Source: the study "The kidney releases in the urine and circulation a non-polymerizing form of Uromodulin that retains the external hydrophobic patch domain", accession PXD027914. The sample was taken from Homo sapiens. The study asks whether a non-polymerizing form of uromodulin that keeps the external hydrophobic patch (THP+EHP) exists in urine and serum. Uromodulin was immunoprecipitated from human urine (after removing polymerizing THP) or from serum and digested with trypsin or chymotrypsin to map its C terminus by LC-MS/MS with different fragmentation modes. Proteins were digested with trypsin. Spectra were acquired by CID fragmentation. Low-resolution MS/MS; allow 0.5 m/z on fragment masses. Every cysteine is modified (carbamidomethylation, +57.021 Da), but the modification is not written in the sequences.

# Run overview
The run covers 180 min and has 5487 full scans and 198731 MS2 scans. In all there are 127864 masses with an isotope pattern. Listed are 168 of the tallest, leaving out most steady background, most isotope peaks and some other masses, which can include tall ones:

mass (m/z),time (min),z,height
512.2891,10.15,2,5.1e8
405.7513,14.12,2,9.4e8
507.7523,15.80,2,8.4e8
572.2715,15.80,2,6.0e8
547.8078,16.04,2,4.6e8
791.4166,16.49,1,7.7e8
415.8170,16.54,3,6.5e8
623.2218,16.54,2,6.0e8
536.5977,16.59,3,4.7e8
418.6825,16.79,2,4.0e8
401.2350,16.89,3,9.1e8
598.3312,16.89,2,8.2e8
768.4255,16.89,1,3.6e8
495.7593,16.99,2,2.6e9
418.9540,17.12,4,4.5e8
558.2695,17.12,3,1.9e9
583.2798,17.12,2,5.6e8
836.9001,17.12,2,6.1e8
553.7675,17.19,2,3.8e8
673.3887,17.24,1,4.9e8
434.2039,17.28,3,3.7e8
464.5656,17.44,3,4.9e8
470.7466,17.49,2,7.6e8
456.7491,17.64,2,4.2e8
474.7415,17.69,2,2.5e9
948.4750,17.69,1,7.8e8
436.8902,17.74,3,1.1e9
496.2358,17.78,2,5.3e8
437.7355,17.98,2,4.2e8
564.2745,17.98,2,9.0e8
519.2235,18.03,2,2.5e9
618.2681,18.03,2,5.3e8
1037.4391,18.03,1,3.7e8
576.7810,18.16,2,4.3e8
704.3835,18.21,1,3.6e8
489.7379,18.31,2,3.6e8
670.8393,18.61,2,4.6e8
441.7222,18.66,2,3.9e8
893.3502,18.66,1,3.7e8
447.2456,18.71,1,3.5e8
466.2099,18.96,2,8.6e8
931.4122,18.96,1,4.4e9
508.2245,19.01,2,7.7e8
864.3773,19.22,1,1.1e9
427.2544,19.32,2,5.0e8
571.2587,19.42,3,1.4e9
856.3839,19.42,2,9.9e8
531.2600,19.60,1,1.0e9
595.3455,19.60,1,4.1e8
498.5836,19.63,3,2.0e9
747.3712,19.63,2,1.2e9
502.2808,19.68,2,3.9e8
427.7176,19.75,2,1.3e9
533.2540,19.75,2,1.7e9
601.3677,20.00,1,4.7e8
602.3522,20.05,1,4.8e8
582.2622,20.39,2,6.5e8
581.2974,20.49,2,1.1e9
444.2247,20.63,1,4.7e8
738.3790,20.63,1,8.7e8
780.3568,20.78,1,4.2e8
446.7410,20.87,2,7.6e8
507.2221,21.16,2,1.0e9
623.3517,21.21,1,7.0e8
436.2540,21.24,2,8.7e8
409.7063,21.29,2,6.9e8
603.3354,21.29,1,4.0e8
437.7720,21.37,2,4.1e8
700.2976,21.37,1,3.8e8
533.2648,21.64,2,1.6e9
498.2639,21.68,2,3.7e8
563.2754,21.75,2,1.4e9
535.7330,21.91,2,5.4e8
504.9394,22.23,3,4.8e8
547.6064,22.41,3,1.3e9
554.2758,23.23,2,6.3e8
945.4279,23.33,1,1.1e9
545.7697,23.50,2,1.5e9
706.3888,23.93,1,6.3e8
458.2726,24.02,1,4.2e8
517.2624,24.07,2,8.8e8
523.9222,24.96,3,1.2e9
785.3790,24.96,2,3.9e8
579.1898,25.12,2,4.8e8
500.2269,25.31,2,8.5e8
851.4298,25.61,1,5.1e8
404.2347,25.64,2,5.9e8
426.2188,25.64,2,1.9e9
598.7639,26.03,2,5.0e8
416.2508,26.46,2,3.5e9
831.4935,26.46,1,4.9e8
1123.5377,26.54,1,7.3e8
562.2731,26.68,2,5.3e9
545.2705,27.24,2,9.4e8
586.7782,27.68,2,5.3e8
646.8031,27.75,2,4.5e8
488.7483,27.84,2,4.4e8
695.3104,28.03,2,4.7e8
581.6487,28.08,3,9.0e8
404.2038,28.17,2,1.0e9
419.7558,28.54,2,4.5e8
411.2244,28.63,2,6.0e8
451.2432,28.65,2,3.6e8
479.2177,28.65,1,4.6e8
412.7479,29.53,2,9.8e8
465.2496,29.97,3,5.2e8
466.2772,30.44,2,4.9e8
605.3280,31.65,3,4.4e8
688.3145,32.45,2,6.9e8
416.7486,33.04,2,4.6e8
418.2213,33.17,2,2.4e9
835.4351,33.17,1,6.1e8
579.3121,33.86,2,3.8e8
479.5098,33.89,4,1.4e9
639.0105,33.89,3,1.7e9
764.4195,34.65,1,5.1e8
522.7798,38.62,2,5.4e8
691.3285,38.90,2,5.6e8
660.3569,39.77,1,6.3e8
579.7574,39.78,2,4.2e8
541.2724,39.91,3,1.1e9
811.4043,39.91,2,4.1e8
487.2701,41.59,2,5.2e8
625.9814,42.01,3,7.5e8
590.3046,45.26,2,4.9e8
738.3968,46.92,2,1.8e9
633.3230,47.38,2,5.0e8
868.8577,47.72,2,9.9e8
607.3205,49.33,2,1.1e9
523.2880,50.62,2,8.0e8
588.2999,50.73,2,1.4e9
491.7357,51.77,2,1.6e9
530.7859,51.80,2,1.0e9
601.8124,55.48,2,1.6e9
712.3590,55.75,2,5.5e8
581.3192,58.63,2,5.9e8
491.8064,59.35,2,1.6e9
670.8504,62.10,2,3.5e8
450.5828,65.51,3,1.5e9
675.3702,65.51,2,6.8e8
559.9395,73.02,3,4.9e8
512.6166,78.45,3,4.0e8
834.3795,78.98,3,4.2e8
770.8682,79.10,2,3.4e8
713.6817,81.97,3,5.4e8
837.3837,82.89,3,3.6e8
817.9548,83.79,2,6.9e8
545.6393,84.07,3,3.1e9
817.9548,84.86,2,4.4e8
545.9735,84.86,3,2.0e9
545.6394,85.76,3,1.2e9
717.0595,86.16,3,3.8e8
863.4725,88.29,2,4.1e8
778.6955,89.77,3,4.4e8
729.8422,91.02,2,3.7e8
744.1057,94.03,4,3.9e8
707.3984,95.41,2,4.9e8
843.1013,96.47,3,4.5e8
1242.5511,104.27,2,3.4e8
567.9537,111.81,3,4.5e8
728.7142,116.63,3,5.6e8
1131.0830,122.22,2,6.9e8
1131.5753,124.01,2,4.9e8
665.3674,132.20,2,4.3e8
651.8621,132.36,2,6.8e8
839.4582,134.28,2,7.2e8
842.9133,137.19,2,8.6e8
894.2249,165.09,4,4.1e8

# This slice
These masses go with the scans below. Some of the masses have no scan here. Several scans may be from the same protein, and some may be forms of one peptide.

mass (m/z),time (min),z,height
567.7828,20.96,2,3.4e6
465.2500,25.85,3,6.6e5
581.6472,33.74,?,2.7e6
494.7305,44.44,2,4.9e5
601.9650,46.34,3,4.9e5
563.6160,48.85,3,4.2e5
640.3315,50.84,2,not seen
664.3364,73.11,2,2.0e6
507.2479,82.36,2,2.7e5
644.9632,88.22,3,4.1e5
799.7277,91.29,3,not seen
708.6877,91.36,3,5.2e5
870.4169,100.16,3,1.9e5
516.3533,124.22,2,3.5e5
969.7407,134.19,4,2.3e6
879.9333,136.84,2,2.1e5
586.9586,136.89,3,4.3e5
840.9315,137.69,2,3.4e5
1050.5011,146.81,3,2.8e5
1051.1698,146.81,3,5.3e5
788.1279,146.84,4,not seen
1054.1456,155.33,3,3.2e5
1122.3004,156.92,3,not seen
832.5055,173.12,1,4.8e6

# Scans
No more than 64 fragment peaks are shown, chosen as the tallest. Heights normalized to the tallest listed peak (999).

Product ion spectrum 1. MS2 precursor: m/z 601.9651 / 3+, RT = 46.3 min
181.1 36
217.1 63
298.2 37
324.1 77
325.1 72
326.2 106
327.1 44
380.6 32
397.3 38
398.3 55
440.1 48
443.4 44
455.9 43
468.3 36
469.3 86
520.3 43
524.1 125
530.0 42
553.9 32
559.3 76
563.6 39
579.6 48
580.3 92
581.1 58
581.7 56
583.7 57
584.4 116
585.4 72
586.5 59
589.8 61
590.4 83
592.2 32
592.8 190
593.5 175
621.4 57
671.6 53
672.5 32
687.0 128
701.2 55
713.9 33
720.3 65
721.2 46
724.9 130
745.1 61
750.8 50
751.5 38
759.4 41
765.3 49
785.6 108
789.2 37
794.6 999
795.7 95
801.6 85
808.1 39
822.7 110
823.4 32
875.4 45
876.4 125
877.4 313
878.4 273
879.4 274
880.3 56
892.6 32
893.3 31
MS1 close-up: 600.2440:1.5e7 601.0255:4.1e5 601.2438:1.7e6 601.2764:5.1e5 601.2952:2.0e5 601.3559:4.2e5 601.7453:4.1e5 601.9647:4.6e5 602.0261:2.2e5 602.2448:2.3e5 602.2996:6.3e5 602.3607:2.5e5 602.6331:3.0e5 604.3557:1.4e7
Sequences that fit: not identified

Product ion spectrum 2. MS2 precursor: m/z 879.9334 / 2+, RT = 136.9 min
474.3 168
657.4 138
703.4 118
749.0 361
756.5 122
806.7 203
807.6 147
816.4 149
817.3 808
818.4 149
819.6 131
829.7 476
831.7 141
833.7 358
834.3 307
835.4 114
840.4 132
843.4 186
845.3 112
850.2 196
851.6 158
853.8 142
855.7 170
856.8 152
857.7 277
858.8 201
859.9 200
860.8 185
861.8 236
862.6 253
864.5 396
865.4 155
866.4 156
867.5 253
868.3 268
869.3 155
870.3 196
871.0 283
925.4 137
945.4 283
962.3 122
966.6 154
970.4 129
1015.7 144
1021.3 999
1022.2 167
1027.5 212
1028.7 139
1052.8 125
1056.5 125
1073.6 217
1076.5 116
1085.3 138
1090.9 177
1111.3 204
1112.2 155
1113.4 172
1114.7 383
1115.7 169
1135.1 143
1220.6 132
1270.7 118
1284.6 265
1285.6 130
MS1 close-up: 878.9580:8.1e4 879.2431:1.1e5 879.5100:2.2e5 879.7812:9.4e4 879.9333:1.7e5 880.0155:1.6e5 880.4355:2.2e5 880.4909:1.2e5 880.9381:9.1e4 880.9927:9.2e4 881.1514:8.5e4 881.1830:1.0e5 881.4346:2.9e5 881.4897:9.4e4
Sequences that fit:
1) FDEFFKELLENAEK (highly likely)
Fragment assignments: 749.0: y12++, 871.0: precursor-H2O++, 945.4: y8, 1073.6: y9, 816.4: y7, 925.4: b7-H2O, 1220.6: y10, 1056.5: b8, 703.4: y6

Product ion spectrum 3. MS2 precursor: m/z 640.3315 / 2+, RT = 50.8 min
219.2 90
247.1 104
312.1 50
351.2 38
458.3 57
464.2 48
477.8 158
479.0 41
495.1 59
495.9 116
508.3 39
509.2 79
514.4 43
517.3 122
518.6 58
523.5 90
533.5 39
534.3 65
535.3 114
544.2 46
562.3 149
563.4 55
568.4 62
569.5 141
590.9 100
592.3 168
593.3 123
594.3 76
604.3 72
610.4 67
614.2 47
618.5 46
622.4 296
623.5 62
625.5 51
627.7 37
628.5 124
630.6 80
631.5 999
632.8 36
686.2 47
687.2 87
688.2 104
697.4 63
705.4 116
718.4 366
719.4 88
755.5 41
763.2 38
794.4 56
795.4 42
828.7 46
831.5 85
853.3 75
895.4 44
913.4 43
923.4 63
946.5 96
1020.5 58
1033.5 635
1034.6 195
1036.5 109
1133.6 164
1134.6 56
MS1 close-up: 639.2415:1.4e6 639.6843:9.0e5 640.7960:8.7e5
Sequences that fit:
1) VFSDLSNQELK (almost certain)
Fragment assignments: 631.5: precursor-H2O++, 1033.5: y9, 718.4: y6, 1034.6: y9 iso1, 1133.6: b10, 562.3: b5, 517.3: y4, 247.1: b2, 590.9: y10++, 946.5: y8, 219.2: a2, 719.4: y6 iso1, 831.5: y7, 534.3: a5, 1020.5: b9, 1134.6: b10 iso1, 563.4: b5 iso1, 544.2: b5-H2O

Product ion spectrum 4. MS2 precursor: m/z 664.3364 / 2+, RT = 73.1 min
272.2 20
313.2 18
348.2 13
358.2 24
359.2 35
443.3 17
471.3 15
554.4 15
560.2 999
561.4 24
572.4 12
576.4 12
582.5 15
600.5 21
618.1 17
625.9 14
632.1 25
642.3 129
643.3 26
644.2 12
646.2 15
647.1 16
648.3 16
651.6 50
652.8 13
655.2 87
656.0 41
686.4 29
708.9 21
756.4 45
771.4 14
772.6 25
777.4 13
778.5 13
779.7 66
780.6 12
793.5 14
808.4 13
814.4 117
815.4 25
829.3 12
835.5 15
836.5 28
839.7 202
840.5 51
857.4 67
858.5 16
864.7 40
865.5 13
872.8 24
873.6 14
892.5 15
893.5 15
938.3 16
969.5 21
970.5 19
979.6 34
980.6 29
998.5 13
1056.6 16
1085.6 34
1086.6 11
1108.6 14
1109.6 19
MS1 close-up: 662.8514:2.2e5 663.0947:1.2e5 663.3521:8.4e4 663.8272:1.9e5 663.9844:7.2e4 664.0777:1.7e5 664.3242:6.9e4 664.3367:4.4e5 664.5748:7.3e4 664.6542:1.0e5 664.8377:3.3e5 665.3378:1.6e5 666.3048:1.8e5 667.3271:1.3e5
Sequences that fit:
1) LEN[Deamidated]ITNPWSPR (almost certain)
Fragment assignments: 642.3: y5, 655.2: precursor-H2O++, 857.4: y7, 756.4: y6, 359.2: y3, 1085.6: y9, 686.4: b6, 643.3: y5 iso1, 358.2: b3, 969.5: b8, 858.5: y7 iso1, 1086.6: y9 iso1

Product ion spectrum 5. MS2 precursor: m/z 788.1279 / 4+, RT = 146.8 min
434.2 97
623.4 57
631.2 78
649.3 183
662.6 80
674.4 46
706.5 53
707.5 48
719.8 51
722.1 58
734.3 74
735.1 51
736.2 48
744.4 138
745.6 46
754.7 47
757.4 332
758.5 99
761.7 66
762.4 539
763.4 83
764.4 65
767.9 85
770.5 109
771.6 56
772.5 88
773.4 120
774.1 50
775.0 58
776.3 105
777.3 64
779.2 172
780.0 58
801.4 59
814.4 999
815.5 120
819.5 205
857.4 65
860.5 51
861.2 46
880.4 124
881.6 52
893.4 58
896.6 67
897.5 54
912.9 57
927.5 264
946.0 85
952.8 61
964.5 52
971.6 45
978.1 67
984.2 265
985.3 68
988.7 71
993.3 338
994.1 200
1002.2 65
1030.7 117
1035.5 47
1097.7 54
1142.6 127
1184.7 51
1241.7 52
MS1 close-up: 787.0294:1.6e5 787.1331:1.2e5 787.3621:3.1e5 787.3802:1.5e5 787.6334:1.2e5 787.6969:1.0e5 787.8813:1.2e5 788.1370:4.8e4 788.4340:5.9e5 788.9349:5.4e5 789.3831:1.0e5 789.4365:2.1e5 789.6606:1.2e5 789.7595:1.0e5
Sequences that fit:
1) AVIFFGDQEHPN[Deamidated]VTEFAVGPLPGPCYMR (less likely)
2) AVIFFGDQ[Deamidated]EHPNVTEFAVGPLPGPCYMR (less likely)
The peaks do not settle the modification site.
Fragment assignments for the leading candidate: 993.3: y8, 779.2: b14++, 880.4: y7, 1030.7: b19++, 946.0: y17-H2O++, 1002.2: b18++, 1241.7: b11, 860.5: b8-H2O

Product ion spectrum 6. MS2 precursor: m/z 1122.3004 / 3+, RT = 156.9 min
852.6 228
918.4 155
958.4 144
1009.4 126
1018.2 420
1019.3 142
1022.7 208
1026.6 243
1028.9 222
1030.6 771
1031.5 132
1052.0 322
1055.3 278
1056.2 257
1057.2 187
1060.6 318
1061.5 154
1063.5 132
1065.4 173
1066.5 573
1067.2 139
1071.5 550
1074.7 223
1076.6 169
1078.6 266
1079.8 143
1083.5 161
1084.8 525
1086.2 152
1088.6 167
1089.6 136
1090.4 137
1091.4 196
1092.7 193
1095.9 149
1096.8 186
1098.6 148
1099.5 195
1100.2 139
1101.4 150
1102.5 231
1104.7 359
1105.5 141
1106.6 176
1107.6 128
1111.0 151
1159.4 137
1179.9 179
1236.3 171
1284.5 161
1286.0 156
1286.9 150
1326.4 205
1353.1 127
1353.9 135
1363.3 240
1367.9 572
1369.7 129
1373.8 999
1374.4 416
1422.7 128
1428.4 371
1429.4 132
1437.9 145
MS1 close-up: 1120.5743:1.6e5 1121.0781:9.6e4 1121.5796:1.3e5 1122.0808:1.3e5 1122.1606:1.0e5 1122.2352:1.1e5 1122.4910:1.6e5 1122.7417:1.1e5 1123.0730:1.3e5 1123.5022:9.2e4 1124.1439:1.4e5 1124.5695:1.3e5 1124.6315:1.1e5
Sequences that fit: unknown

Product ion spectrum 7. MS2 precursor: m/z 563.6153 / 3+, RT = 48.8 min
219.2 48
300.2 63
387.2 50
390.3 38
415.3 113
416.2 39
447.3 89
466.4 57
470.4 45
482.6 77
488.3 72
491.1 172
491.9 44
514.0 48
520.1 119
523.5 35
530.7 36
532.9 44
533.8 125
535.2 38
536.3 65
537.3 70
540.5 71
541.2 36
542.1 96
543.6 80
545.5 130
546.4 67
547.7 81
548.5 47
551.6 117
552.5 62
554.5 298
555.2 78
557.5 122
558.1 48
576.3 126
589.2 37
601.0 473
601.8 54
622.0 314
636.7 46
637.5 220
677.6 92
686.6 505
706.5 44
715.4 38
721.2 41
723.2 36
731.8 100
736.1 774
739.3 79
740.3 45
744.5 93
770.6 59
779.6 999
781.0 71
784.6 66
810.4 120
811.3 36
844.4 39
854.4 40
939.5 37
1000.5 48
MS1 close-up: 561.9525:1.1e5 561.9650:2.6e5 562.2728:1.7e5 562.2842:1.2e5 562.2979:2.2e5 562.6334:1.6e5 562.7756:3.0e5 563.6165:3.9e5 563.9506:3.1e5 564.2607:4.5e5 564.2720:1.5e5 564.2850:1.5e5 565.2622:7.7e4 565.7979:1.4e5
Sequences that fit:
1) MSVEYDKFIESGRK (almost certain)
Fragment assignments: 779.6: y13++, 736.1: y12++, 686.6: y11++, 622.0: y10++ or b10++, 491.1: y12+++, 576.3: y5, 557.5: b9++, 520.1: y13+++, 415.3: y10+++, 677.6: y11-H2O++, 447.3: y4 or b4, 540.5: y9++, 300.2: b3-H2O, 1000.5: b8, 219.2: b2

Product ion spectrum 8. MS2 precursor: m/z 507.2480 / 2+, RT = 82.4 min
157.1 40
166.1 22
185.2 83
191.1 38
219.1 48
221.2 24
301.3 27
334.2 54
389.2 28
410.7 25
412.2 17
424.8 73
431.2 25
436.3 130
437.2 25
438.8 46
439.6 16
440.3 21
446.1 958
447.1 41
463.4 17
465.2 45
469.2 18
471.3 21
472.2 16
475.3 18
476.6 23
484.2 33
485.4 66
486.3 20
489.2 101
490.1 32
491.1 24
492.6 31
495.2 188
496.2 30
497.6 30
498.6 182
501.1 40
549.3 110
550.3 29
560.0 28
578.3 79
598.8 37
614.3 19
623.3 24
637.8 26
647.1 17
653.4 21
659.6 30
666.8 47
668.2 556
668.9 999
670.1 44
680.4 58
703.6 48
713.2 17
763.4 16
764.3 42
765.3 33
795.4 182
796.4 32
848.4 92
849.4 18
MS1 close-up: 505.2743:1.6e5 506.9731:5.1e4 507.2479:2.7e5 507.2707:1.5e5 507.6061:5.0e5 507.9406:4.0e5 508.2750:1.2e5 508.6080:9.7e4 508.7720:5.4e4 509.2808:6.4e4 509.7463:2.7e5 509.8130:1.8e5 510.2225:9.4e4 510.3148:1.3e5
Sequences that fit:
1) AFDMINRF (almost certain)
Fragment assignments: 498.6: precursor-H2O++, 795.4: y6, 436.3: y3, 549.3: y4, 848.4: b7, 578.3: b5, 680.4: y5, 334.2: b3, 219.1: b2, 465.2: b4, 191.1: a2, 796.4: y6 iso1, 166.1: y1, 849.4: b7 iso1

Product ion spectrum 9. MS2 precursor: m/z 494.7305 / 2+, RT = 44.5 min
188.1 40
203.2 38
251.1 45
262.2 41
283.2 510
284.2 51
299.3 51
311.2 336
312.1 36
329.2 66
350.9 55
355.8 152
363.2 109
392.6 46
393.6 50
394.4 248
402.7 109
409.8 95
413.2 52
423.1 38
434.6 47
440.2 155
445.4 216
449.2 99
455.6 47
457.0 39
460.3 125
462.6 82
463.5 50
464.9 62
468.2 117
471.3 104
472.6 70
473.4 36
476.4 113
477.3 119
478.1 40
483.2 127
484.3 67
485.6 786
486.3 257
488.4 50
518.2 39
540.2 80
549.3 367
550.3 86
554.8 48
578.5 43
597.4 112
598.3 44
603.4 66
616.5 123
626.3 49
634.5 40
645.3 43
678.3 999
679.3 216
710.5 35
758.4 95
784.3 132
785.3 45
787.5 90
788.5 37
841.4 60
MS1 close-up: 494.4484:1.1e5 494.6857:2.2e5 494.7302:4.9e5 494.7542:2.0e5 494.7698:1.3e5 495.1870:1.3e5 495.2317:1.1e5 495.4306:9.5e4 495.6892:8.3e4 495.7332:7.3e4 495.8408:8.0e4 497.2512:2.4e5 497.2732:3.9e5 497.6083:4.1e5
Sequences that fit:
1) FYEWTSR (almost certain)
Fragment assignments: 678.3: y5, 485.6: precursor-H2O++, 283.2: a2, 549.3: y4, 311.2: b2, 679.3: y5 iso1, 440.2: b3, 363.2: y3, 550.3: y4 iso1, 841.4: y6, 626.3: b4, 262.2: y2

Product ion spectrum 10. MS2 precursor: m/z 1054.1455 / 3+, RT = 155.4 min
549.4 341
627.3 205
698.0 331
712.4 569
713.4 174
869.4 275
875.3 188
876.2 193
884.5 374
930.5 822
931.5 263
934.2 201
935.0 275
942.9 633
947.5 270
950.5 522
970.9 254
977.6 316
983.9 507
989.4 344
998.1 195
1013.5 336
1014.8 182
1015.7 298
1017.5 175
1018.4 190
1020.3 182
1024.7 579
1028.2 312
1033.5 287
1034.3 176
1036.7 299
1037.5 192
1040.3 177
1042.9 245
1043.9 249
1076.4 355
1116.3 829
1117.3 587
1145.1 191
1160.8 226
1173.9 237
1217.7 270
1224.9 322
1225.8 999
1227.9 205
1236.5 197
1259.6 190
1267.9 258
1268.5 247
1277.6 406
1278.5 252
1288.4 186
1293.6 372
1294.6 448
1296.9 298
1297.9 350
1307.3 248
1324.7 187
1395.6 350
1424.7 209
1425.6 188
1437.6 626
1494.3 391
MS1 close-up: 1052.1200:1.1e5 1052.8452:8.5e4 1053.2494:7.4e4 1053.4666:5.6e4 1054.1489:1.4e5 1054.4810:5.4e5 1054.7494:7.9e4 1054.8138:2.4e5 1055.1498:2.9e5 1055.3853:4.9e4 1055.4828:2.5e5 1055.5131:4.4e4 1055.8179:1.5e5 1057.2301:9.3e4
Sequences that fit:
1) LLDGDLTSDPSYFQN[Deamidated]VTGCSNYYNFLR (about even)
2) LLDGDLTSDPSYFQ[Deamidated]NVTGCSNYYNFLR (less likely)
The peaks do not settle the modification site.
Fragment assignments for the leading candidate: 1116.3: y18++, 930.5: b9, 942.9: y15++, 1437.6: b25++, 712.4: y5, 1277.6: b12, 1293.6: y10, 1076.4: y8, 989.4: y7, 549.4: y4, 698.0: y11++, 1224.9: b22++, 931.5: b9 iso1, 1267.9: y21++, 1278.5: b12 iso1, 1042.9: b19++, 1173.9: y19++, 1424.7: b13, 627.3: b6, 1236.5: y9, 1259.6: b12-H2O, 1425.6: b13 iso1, 713.4: y5 iso1

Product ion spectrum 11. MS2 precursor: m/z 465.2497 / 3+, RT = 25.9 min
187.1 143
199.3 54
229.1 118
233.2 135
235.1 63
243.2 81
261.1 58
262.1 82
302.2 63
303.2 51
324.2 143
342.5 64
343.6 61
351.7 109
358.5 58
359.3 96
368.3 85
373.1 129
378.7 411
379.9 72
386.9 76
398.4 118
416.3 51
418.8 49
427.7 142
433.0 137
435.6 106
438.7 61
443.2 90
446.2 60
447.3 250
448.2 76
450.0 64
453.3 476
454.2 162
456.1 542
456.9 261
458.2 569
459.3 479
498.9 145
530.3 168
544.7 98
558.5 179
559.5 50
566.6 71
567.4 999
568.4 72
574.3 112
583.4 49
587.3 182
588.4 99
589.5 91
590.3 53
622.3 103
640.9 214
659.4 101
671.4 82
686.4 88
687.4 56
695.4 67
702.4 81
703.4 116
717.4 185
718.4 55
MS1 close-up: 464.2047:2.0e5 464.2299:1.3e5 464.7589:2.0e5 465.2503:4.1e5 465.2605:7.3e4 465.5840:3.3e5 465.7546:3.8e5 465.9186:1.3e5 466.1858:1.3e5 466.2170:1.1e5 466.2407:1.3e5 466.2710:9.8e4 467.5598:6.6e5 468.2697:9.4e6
Sequences that fit:
1) LFHSHLENLQR (almost certain)
Fragment assignments: 567.4: y9++, 378.7: y9+++, 640.9: y10++, 530.3: y4, 498.9: y8++, 433.0: b7++, 233.2: a2, 398.4: b3 or y3-H2O, 622.3: b5, 659.4: y5, 368.3: b6++, 243.2: b2-H2O or b4++, 386.9: y6++, 261.1: b2, 416.3: y3

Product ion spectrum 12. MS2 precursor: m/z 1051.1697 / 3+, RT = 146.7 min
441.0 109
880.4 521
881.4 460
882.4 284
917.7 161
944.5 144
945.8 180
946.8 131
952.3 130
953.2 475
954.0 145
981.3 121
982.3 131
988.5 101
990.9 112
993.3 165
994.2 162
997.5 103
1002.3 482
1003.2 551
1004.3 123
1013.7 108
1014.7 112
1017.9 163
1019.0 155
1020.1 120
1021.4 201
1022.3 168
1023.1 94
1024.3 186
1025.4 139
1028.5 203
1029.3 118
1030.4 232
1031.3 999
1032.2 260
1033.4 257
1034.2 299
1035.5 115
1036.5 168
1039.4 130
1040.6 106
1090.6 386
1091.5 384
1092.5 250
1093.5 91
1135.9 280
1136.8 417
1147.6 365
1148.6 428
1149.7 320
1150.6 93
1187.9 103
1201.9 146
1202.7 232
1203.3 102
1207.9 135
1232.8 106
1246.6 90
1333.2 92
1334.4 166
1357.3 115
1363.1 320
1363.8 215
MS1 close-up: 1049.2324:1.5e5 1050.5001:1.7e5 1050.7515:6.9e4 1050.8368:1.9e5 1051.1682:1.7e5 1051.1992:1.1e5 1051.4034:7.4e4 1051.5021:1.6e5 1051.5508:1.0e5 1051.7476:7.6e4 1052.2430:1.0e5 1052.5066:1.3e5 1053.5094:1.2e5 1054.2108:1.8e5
Sequences that fit:
1) AVIFFGDQEHPN[Deamidated]VTEFAVGPLPGPCYMR isolated at M+2 (more likely than not)
2) AVIFFGDQ[Deamidated]EHPNVTEFAVGPLPGPCYMR isolated at M+2 (less likely)
Fragment assignments for the leading candidate: 1003.2: y18++, 880.4: y7, 1002.3: b18++, 1136.8: y20++, 1090.6: y9, 1147.6: y10, 1135.9: b21++, 1030.4: b19++, 993.3: y8 or b18-H2O++, 441.0: y7++, 1246.6: y11

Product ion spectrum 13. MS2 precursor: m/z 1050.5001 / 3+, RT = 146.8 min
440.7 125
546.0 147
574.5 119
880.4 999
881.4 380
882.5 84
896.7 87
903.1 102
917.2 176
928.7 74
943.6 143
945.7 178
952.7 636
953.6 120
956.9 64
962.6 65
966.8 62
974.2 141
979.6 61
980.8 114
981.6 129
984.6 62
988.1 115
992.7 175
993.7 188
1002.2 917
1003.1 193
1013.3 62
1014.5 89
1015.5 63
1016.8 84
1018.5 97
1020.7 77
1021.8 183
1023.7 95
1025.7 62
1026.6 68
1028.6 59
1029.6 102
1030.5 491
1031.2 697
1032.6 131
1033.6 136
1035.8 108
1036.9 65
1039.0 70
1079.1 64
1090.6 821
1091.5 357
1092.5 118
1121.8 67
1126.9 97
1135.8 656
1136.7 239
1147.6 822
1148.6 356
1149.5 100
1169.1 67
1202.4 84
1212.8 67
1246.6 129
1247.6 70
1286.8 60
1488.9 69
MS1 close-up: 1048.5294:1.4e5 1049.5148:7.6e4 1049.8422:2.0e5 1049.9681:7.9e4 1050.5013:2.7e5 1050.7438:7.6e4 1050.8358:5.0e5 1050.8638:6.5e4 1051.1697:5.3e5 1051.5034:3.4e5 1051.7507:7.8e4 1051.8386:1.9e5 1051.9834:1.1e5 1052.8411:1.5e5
Sequences that fit:
1) AVIFFGDQEHPN[Deamidated]VTEFAVGPLPGPCYMR (more likely than not)
2) AVIFFGDQ[Deamidated]EHPNVTEFAVGPLPGPCYMR (less likely)
The peaks do not settle the modification site.
Fragment assignments for the leading candidate: 880.4: y7, 1002.2: b18++, 1147.6: y10, 1090.6: y9, 1135.8: b21++, 952.7: b17++, 1030.5: b19++, 881.4: y7 iso1, 1091.5: y9 iso1, 1148.6: y10 iso1, 917.2: b16++, 546.0: y9++, 943.6: b17-H2O++, 1246.6: y11, 440.7: y7++, 574.5: y10++, 1247.6: y11 iso1, 1212.8: b23++, 1079.1: b20++, 979.6: a9, 1286.8: y23++

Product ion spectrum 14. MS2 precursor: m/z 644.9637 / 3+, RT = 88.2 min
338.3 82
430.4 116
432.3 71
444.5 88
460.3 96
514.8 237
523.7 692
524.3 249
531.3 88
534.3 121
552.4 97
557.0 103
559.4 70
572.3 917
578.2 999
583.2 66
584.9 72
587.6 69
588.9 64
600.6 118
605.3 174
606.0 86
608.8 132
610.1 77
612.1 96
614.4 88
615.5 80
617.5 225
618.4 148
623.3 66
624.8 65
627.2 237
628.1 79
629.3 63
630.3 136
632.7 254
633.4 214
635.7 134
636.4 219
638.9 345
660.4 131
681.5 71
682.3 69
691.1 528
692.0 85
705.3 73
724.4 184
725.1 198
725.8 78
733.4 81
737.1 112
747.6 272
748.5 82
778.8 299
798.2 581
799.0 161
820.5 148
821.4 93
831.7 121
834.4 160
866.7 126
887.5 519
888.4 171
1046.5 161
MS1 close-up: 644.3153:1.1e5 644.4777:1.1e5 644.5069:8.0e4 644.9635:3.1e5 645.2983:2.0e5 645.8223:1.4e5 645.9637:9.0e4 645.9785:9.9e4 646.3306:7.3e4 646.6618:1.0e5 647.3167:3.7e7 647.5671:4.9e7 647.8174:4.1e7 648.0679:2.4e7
Sequences that fit:
1) SIHCLLYPDTDWCPR (almost certain)
Fragment assignments: 578.2: y13+++, 523.7: y8++, 798.2: y12++, 887.5: b7, 638.9: precursor-H2O+++, 724.4: b6, 605.3: y9++, 888.4: b7 iso1, 1046.5: y8, 834.4: y6, 831.7: b13++, 444.5: b7++, 338.3: b3, 733.4: y5, 432.3: y3

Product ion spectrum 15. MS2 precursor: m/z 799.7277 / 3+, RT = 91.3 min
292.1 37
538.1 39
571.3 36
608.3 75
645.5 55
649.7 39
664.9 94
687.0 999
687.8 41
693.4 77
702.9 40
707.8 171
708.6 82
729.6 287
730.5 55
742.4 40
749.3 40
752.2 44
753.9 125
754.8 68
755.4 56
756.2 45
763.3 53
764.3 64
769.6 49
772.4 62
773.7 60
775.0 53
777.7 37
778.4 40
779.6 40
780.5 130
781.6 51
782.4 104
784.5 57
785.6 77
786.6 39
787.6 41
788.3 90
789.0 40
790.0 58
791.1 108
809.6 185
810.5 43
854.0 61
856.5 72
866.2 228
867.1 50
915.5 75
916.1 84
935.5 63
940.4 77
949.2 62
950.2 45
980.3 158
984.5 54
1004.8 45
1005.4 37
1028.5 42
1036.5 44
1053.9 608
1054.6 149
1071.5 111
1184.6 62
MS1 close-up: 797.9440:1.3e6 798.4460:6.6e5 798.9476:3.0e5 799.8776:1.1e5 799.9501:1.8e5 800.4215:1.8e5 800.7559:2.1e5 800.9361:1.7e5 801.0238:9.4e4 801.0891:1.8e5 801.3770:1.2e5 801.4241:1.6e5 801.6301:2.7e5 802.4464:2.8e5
Sequences that fit:
1) YQFEVLCPAPRPGAASN[Deamidated]LSYR (about even)
Fragment assignments: 1053.9: y19++, 729.6: y14++, 866.2: y16++, 809.6: y15++, 980.3: y18++, 780.5: b6, 940.4: b7, 915.5: y17++, 645.5: y12++, 781.6: b6 iso1, 1036.5: y10, 292.1: b2

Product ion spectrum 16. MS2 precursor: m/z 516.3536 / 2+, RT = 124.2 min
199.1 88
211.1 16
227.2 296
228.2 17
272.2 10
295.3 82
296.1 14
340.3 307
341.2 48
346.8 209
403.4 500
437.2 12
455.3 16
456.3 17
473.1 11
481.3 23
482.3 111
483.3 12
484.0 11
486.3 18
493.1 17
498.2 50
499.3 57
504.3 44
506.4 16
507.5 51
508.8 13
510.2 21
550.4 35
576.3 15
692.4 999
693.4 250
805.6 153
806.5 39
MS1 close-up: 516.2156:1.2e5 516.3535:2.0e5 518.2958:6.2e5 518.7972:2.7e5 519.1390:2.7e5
Sequences that fit:
1) LLLPLPLPR (almost certain)
Fragment assignments: 692.4: y6, 403.4: y7++, 340.3: b3, 227.2: b2, 693.4: y6 iso1, 346.8: y6++, 805.6: y7, 482.3: y4, 199.1: a2, 507.5: precursor-H2O++, 806.5: y7 iso1, 550.4: b5, 483.3: y4 iso1, 272.2: y2

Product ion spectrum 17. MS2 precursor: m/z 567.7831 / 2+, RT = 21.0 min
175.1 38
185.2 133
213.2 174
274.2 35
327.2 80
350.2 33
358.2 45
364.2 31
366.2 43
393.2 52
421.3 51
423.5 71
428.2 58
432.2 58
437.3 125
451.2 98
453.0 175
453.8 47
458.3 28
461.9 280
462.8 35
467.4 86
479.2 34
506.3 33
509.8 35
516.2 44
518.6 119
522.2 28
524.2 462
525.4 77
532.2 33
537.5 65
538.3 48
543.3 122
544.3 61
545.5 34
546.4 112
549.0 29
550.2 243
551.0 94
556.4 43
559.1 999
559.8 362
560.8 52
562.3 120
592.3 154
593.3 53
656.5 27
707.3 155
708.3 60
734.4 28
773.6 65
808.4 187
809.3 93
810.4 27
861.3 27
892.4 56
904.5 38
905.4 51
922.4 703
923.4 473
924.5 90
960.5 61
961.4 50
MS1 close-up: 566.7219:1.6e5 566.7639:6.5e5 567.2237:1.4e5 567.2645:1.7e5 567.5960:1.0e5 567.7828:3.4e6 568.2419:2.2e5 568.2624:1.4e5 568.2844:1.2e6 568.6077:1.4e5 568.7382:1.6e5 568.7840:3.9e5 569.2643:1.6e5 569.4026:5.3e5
Sequences that fit:
1) VINTN[Deamidated]CSAVR (almost certain)
Fragment assignments: 559.1: precursor-H2O++, 922.4: y8, 923.4: y8 iso1, 461.9: y8++, 808.4: y7, 213.2: b2, 707.3: y6, 592.3: y5, 185.2: a2, 543.3: b5, 518.6: y9++, 809.3: y7 iso1, 327.2: b3, 960.5: b9, 708.3: y6 iso1, 428.2: b4, 432.2: y4, 593.3: y5 iso1, 905.4: y8-NH3, 175.1: y1, 904.5: y8-H2O, 274.2: y2, 861.3: b8

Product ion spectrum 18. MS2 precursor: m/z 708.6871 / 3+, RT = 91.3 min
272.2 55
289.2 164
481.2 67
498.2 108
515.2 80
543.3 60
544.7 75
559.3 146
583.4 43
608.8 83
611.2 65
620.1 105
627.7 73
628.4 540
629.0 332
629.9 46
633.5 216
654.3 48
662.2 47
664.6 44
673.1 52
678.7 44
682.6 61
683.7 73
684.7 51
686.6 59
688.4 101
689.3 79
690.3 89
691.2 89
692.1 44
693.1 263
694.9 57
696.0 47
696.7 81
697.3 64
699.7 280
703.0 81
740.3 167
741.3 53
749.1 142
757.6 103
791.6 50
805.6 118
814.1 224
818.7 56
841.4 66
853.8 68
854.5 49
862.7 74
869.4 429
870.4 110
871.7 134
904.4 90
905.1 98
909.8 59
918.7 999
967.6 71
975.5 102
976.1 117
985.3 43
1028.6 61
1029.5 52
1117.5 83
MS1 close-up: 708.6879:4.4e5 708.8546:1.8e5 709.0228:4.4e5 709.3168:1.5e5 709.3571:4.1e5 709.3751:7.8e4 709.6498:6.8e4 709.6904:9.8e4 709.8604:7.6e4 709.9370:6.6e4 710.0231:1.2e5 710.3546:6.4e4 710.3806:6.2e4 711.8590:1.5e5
Sequences that fit:
1) [Gln->pyro-Glu]-QDRDLEEPINFRLPENR (almost certain)
Fragment assignments: 918.7: b15++, 628.4: y5, 869.4: b7, 693.1: y11++, 814.1: y13++, 633.5: y15+++, 740.3: b6, 289.2: y2, 749.1: b12++, 871.7: y14++, 805.6: b13++, 870.4: b7 iso1, 498.2: b4, 757.6: y12++, 975.5: b16++, 703.0: precursor-H2O+++, 515.2: y4, 481.2: b4-NH3, 841.4: a7, 1028.6: y8-NH3, 272.2: y2-NH3, 741.3: b6 iso1

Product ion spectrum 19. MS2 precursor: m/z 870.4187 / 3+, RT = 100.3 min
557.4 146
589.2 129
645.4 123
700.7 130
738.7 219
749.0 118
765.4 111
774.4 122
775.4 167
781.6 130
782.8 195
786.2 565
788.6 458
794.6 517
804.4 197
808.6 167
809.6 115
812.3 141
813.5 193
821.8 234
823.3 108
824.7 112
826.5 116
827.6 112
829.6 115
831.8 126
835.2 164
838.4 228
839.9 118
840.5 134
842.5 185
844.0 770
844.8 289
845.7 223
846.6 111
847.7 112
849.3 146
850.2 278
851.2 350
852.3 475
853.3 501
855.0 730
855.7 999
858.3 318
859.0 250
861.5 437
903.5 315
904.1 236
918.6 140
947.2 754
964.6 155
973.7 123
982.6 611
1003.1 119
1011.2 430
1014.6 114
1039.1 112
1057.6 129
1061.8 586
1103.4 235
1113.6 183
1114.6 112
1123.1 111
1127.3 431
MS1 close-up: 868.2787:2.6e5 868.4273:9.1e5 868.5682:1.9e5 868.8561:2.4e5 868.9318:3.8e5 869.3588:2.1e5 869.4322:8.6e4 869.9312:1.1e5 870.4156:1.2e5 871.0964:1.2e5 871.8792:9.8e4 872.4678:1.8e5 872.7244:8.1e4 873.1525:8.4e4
Sequences that fit:
1) ARQQTFIFTDGDDPELELQGGDR isolated at M+1 (more likely than not)
Fragment assignments: 982.6: b17++, 861.5: b15++, 1127.3: y20++, 1113.6: y10, 645.4: y6, 774.4: y7, 1114.6: y10 iso1, 1039.1: b18++

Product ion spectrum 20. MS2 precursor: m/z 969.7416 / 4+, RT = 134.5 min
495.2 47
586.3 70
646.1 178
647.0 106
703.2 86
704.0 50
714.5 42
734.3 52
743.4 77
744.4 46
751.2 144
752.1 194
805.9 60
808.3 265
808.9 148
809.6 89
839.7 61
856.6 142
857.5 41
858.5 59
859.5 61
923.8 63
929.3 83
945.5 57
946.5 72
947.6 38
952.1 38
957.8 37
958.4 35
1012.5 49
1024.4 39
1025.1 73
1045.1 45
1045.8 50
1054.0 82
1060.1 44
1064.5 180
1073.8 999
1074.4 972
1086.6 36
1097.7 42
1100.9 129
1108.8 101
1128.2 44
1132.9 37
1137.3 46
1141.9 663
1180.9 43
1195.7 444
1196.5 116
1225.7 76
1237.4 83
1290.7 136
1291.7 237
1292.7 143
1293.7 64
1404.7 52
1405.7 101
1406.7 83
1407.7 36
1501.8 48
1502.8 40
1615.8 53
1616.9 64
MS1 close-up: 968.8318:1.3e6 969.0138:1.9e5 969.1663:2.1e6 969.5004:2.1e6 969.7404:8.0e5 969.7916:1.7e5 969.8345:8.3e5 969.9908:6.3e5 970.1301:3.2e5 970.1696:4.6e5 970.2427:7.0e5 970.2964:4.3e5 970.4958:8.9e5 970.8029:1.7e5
Sequences that fit: none found

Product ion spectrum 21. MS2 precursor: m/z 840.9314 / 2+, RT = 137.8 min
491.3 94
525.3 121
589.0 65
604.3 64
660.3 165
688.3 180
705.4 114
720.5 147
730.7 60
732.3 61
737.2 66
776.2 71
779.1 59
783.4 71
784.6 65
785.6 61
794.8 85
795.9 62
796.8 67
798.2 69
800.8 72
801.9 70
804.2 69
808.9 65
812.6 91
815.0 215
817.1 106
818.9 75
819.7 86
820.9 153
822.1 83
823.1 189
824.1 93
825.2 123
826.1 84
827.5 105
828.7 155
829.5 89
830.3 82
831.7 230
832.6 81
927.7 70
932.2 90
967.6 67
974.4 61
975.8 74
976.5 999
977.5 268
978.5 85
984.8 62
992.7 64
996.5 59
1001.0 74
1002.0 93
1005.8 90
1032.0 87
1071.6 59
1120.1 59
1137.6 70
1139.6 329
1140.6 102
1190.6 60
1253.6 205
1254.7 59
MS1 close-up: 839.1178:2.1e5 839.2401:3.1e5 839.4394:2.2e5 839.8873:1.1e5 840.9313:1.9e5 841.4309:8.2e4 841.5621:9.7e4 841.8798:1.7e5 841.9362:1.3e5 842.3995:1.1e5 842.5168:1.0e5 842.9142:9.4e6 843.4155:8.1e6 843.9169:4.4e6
Sequences that fit:
1) IGAWNYPFQIASWK (almost certain)
Fragment assignments: 976.5: y8, 1139.6: y9, 977.5: y8 iso1, 1253.6: y10, 688.3: b6-NH3, 720.5: y11++, 525.3: b5-NH3, 705.4: b6, 1140.6: y9 iso1, 491.3: y4, 604.3: y5, 732.3: y6, 1190.6: b10, 1254.7: y10 iso1

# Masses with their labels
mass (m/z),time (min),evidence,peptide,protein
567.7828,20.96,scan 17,VINTN[Deamidated]CSAVR,RFNG
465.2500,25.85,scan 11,LFHSHLENLQR,RFNG
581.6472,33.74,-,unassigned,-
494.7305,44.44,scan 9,FYEWTSR,GLA
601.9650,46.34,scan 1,unassigned,-
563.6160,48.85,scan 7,MSVEYDKFIESGRK,RFNG
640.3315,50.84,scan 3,VFSDLSNQELK,AOC1
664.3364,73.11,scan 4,LEN[Deamidated]ITNPWSPR,AOC1
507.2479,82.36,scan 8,AFDMINRF,CPVL
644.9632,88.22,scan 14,SIHCLLYPDTDWCPR,RFNG
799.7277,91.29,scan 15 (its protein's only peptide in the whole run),YQFEVLCPAPRPGAASN[Deamidated]LSYR (uncertain),"CLEC14A, if the peptide is right (rests on one peptide)"
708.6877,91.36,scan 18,[Gln->pyro-Glu]-QDRDLEEPINFRLPENR,IL1RAP
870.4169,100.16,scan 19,ARQQTFIFTDGDDPELELQGGDR isolated at M+1 (uncertain),"RFNG, if the peptide is right"
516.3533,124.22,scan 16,LLLPLPLPR,RFNG
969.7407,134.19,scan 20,unassigned,-
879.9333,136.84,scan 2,FDEFFKELLENAEK,GPC4
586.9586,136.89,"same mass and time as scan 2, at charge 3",FDEFFKELLENAEK,GPC4
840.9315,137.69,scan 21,IGAWNYPFQIASWK,ALDH9A1
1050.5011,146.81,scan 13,AVIFFGDQEHPN[Deamidated]VTEFAVGPLPGPCYMR (uncertain),"AOC1, if the peptide is right"
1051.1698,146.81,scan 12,AVIFFGDQEHPN[Deamidated]VTEFAVGPLPGPCYMR isolated at M+2 (uncertain),"AOC1, if the peptide is right"
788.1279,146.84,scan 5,AVIFFGDQEHPN[Deamidated]VTEFAVGPLPGPCYMR (only a guess),"AOC1, if the peptide is right"
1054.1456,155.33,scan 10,LLDGDLTSDPSYFQN[Deamidated]VTGCSNYYNFLR (only a guess),"CPVL, if the peptide is right"
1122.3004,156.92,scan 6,unassigned,-
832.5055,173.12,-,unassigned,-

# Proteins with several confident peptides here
- Scans 3 and 4: 2 peptides of Diamine oxidase [copper-containing] (AOC1, P19801). These scans cover residues 32-42 and 536-546 of its 751 residues. Scans 5, 12 and 13 may belong here too.
- Scans 7, 11, 14, 16 and 17: 5 peptides of Beta-1,3-N-acetylglucosaminyltransferase radical fringe (RFNG, Q9Y644). These scans cover residues 23-31, 109-118, 127-140, 257-267 and 308-322 of its 331 residues. Scan 19 may belong here too.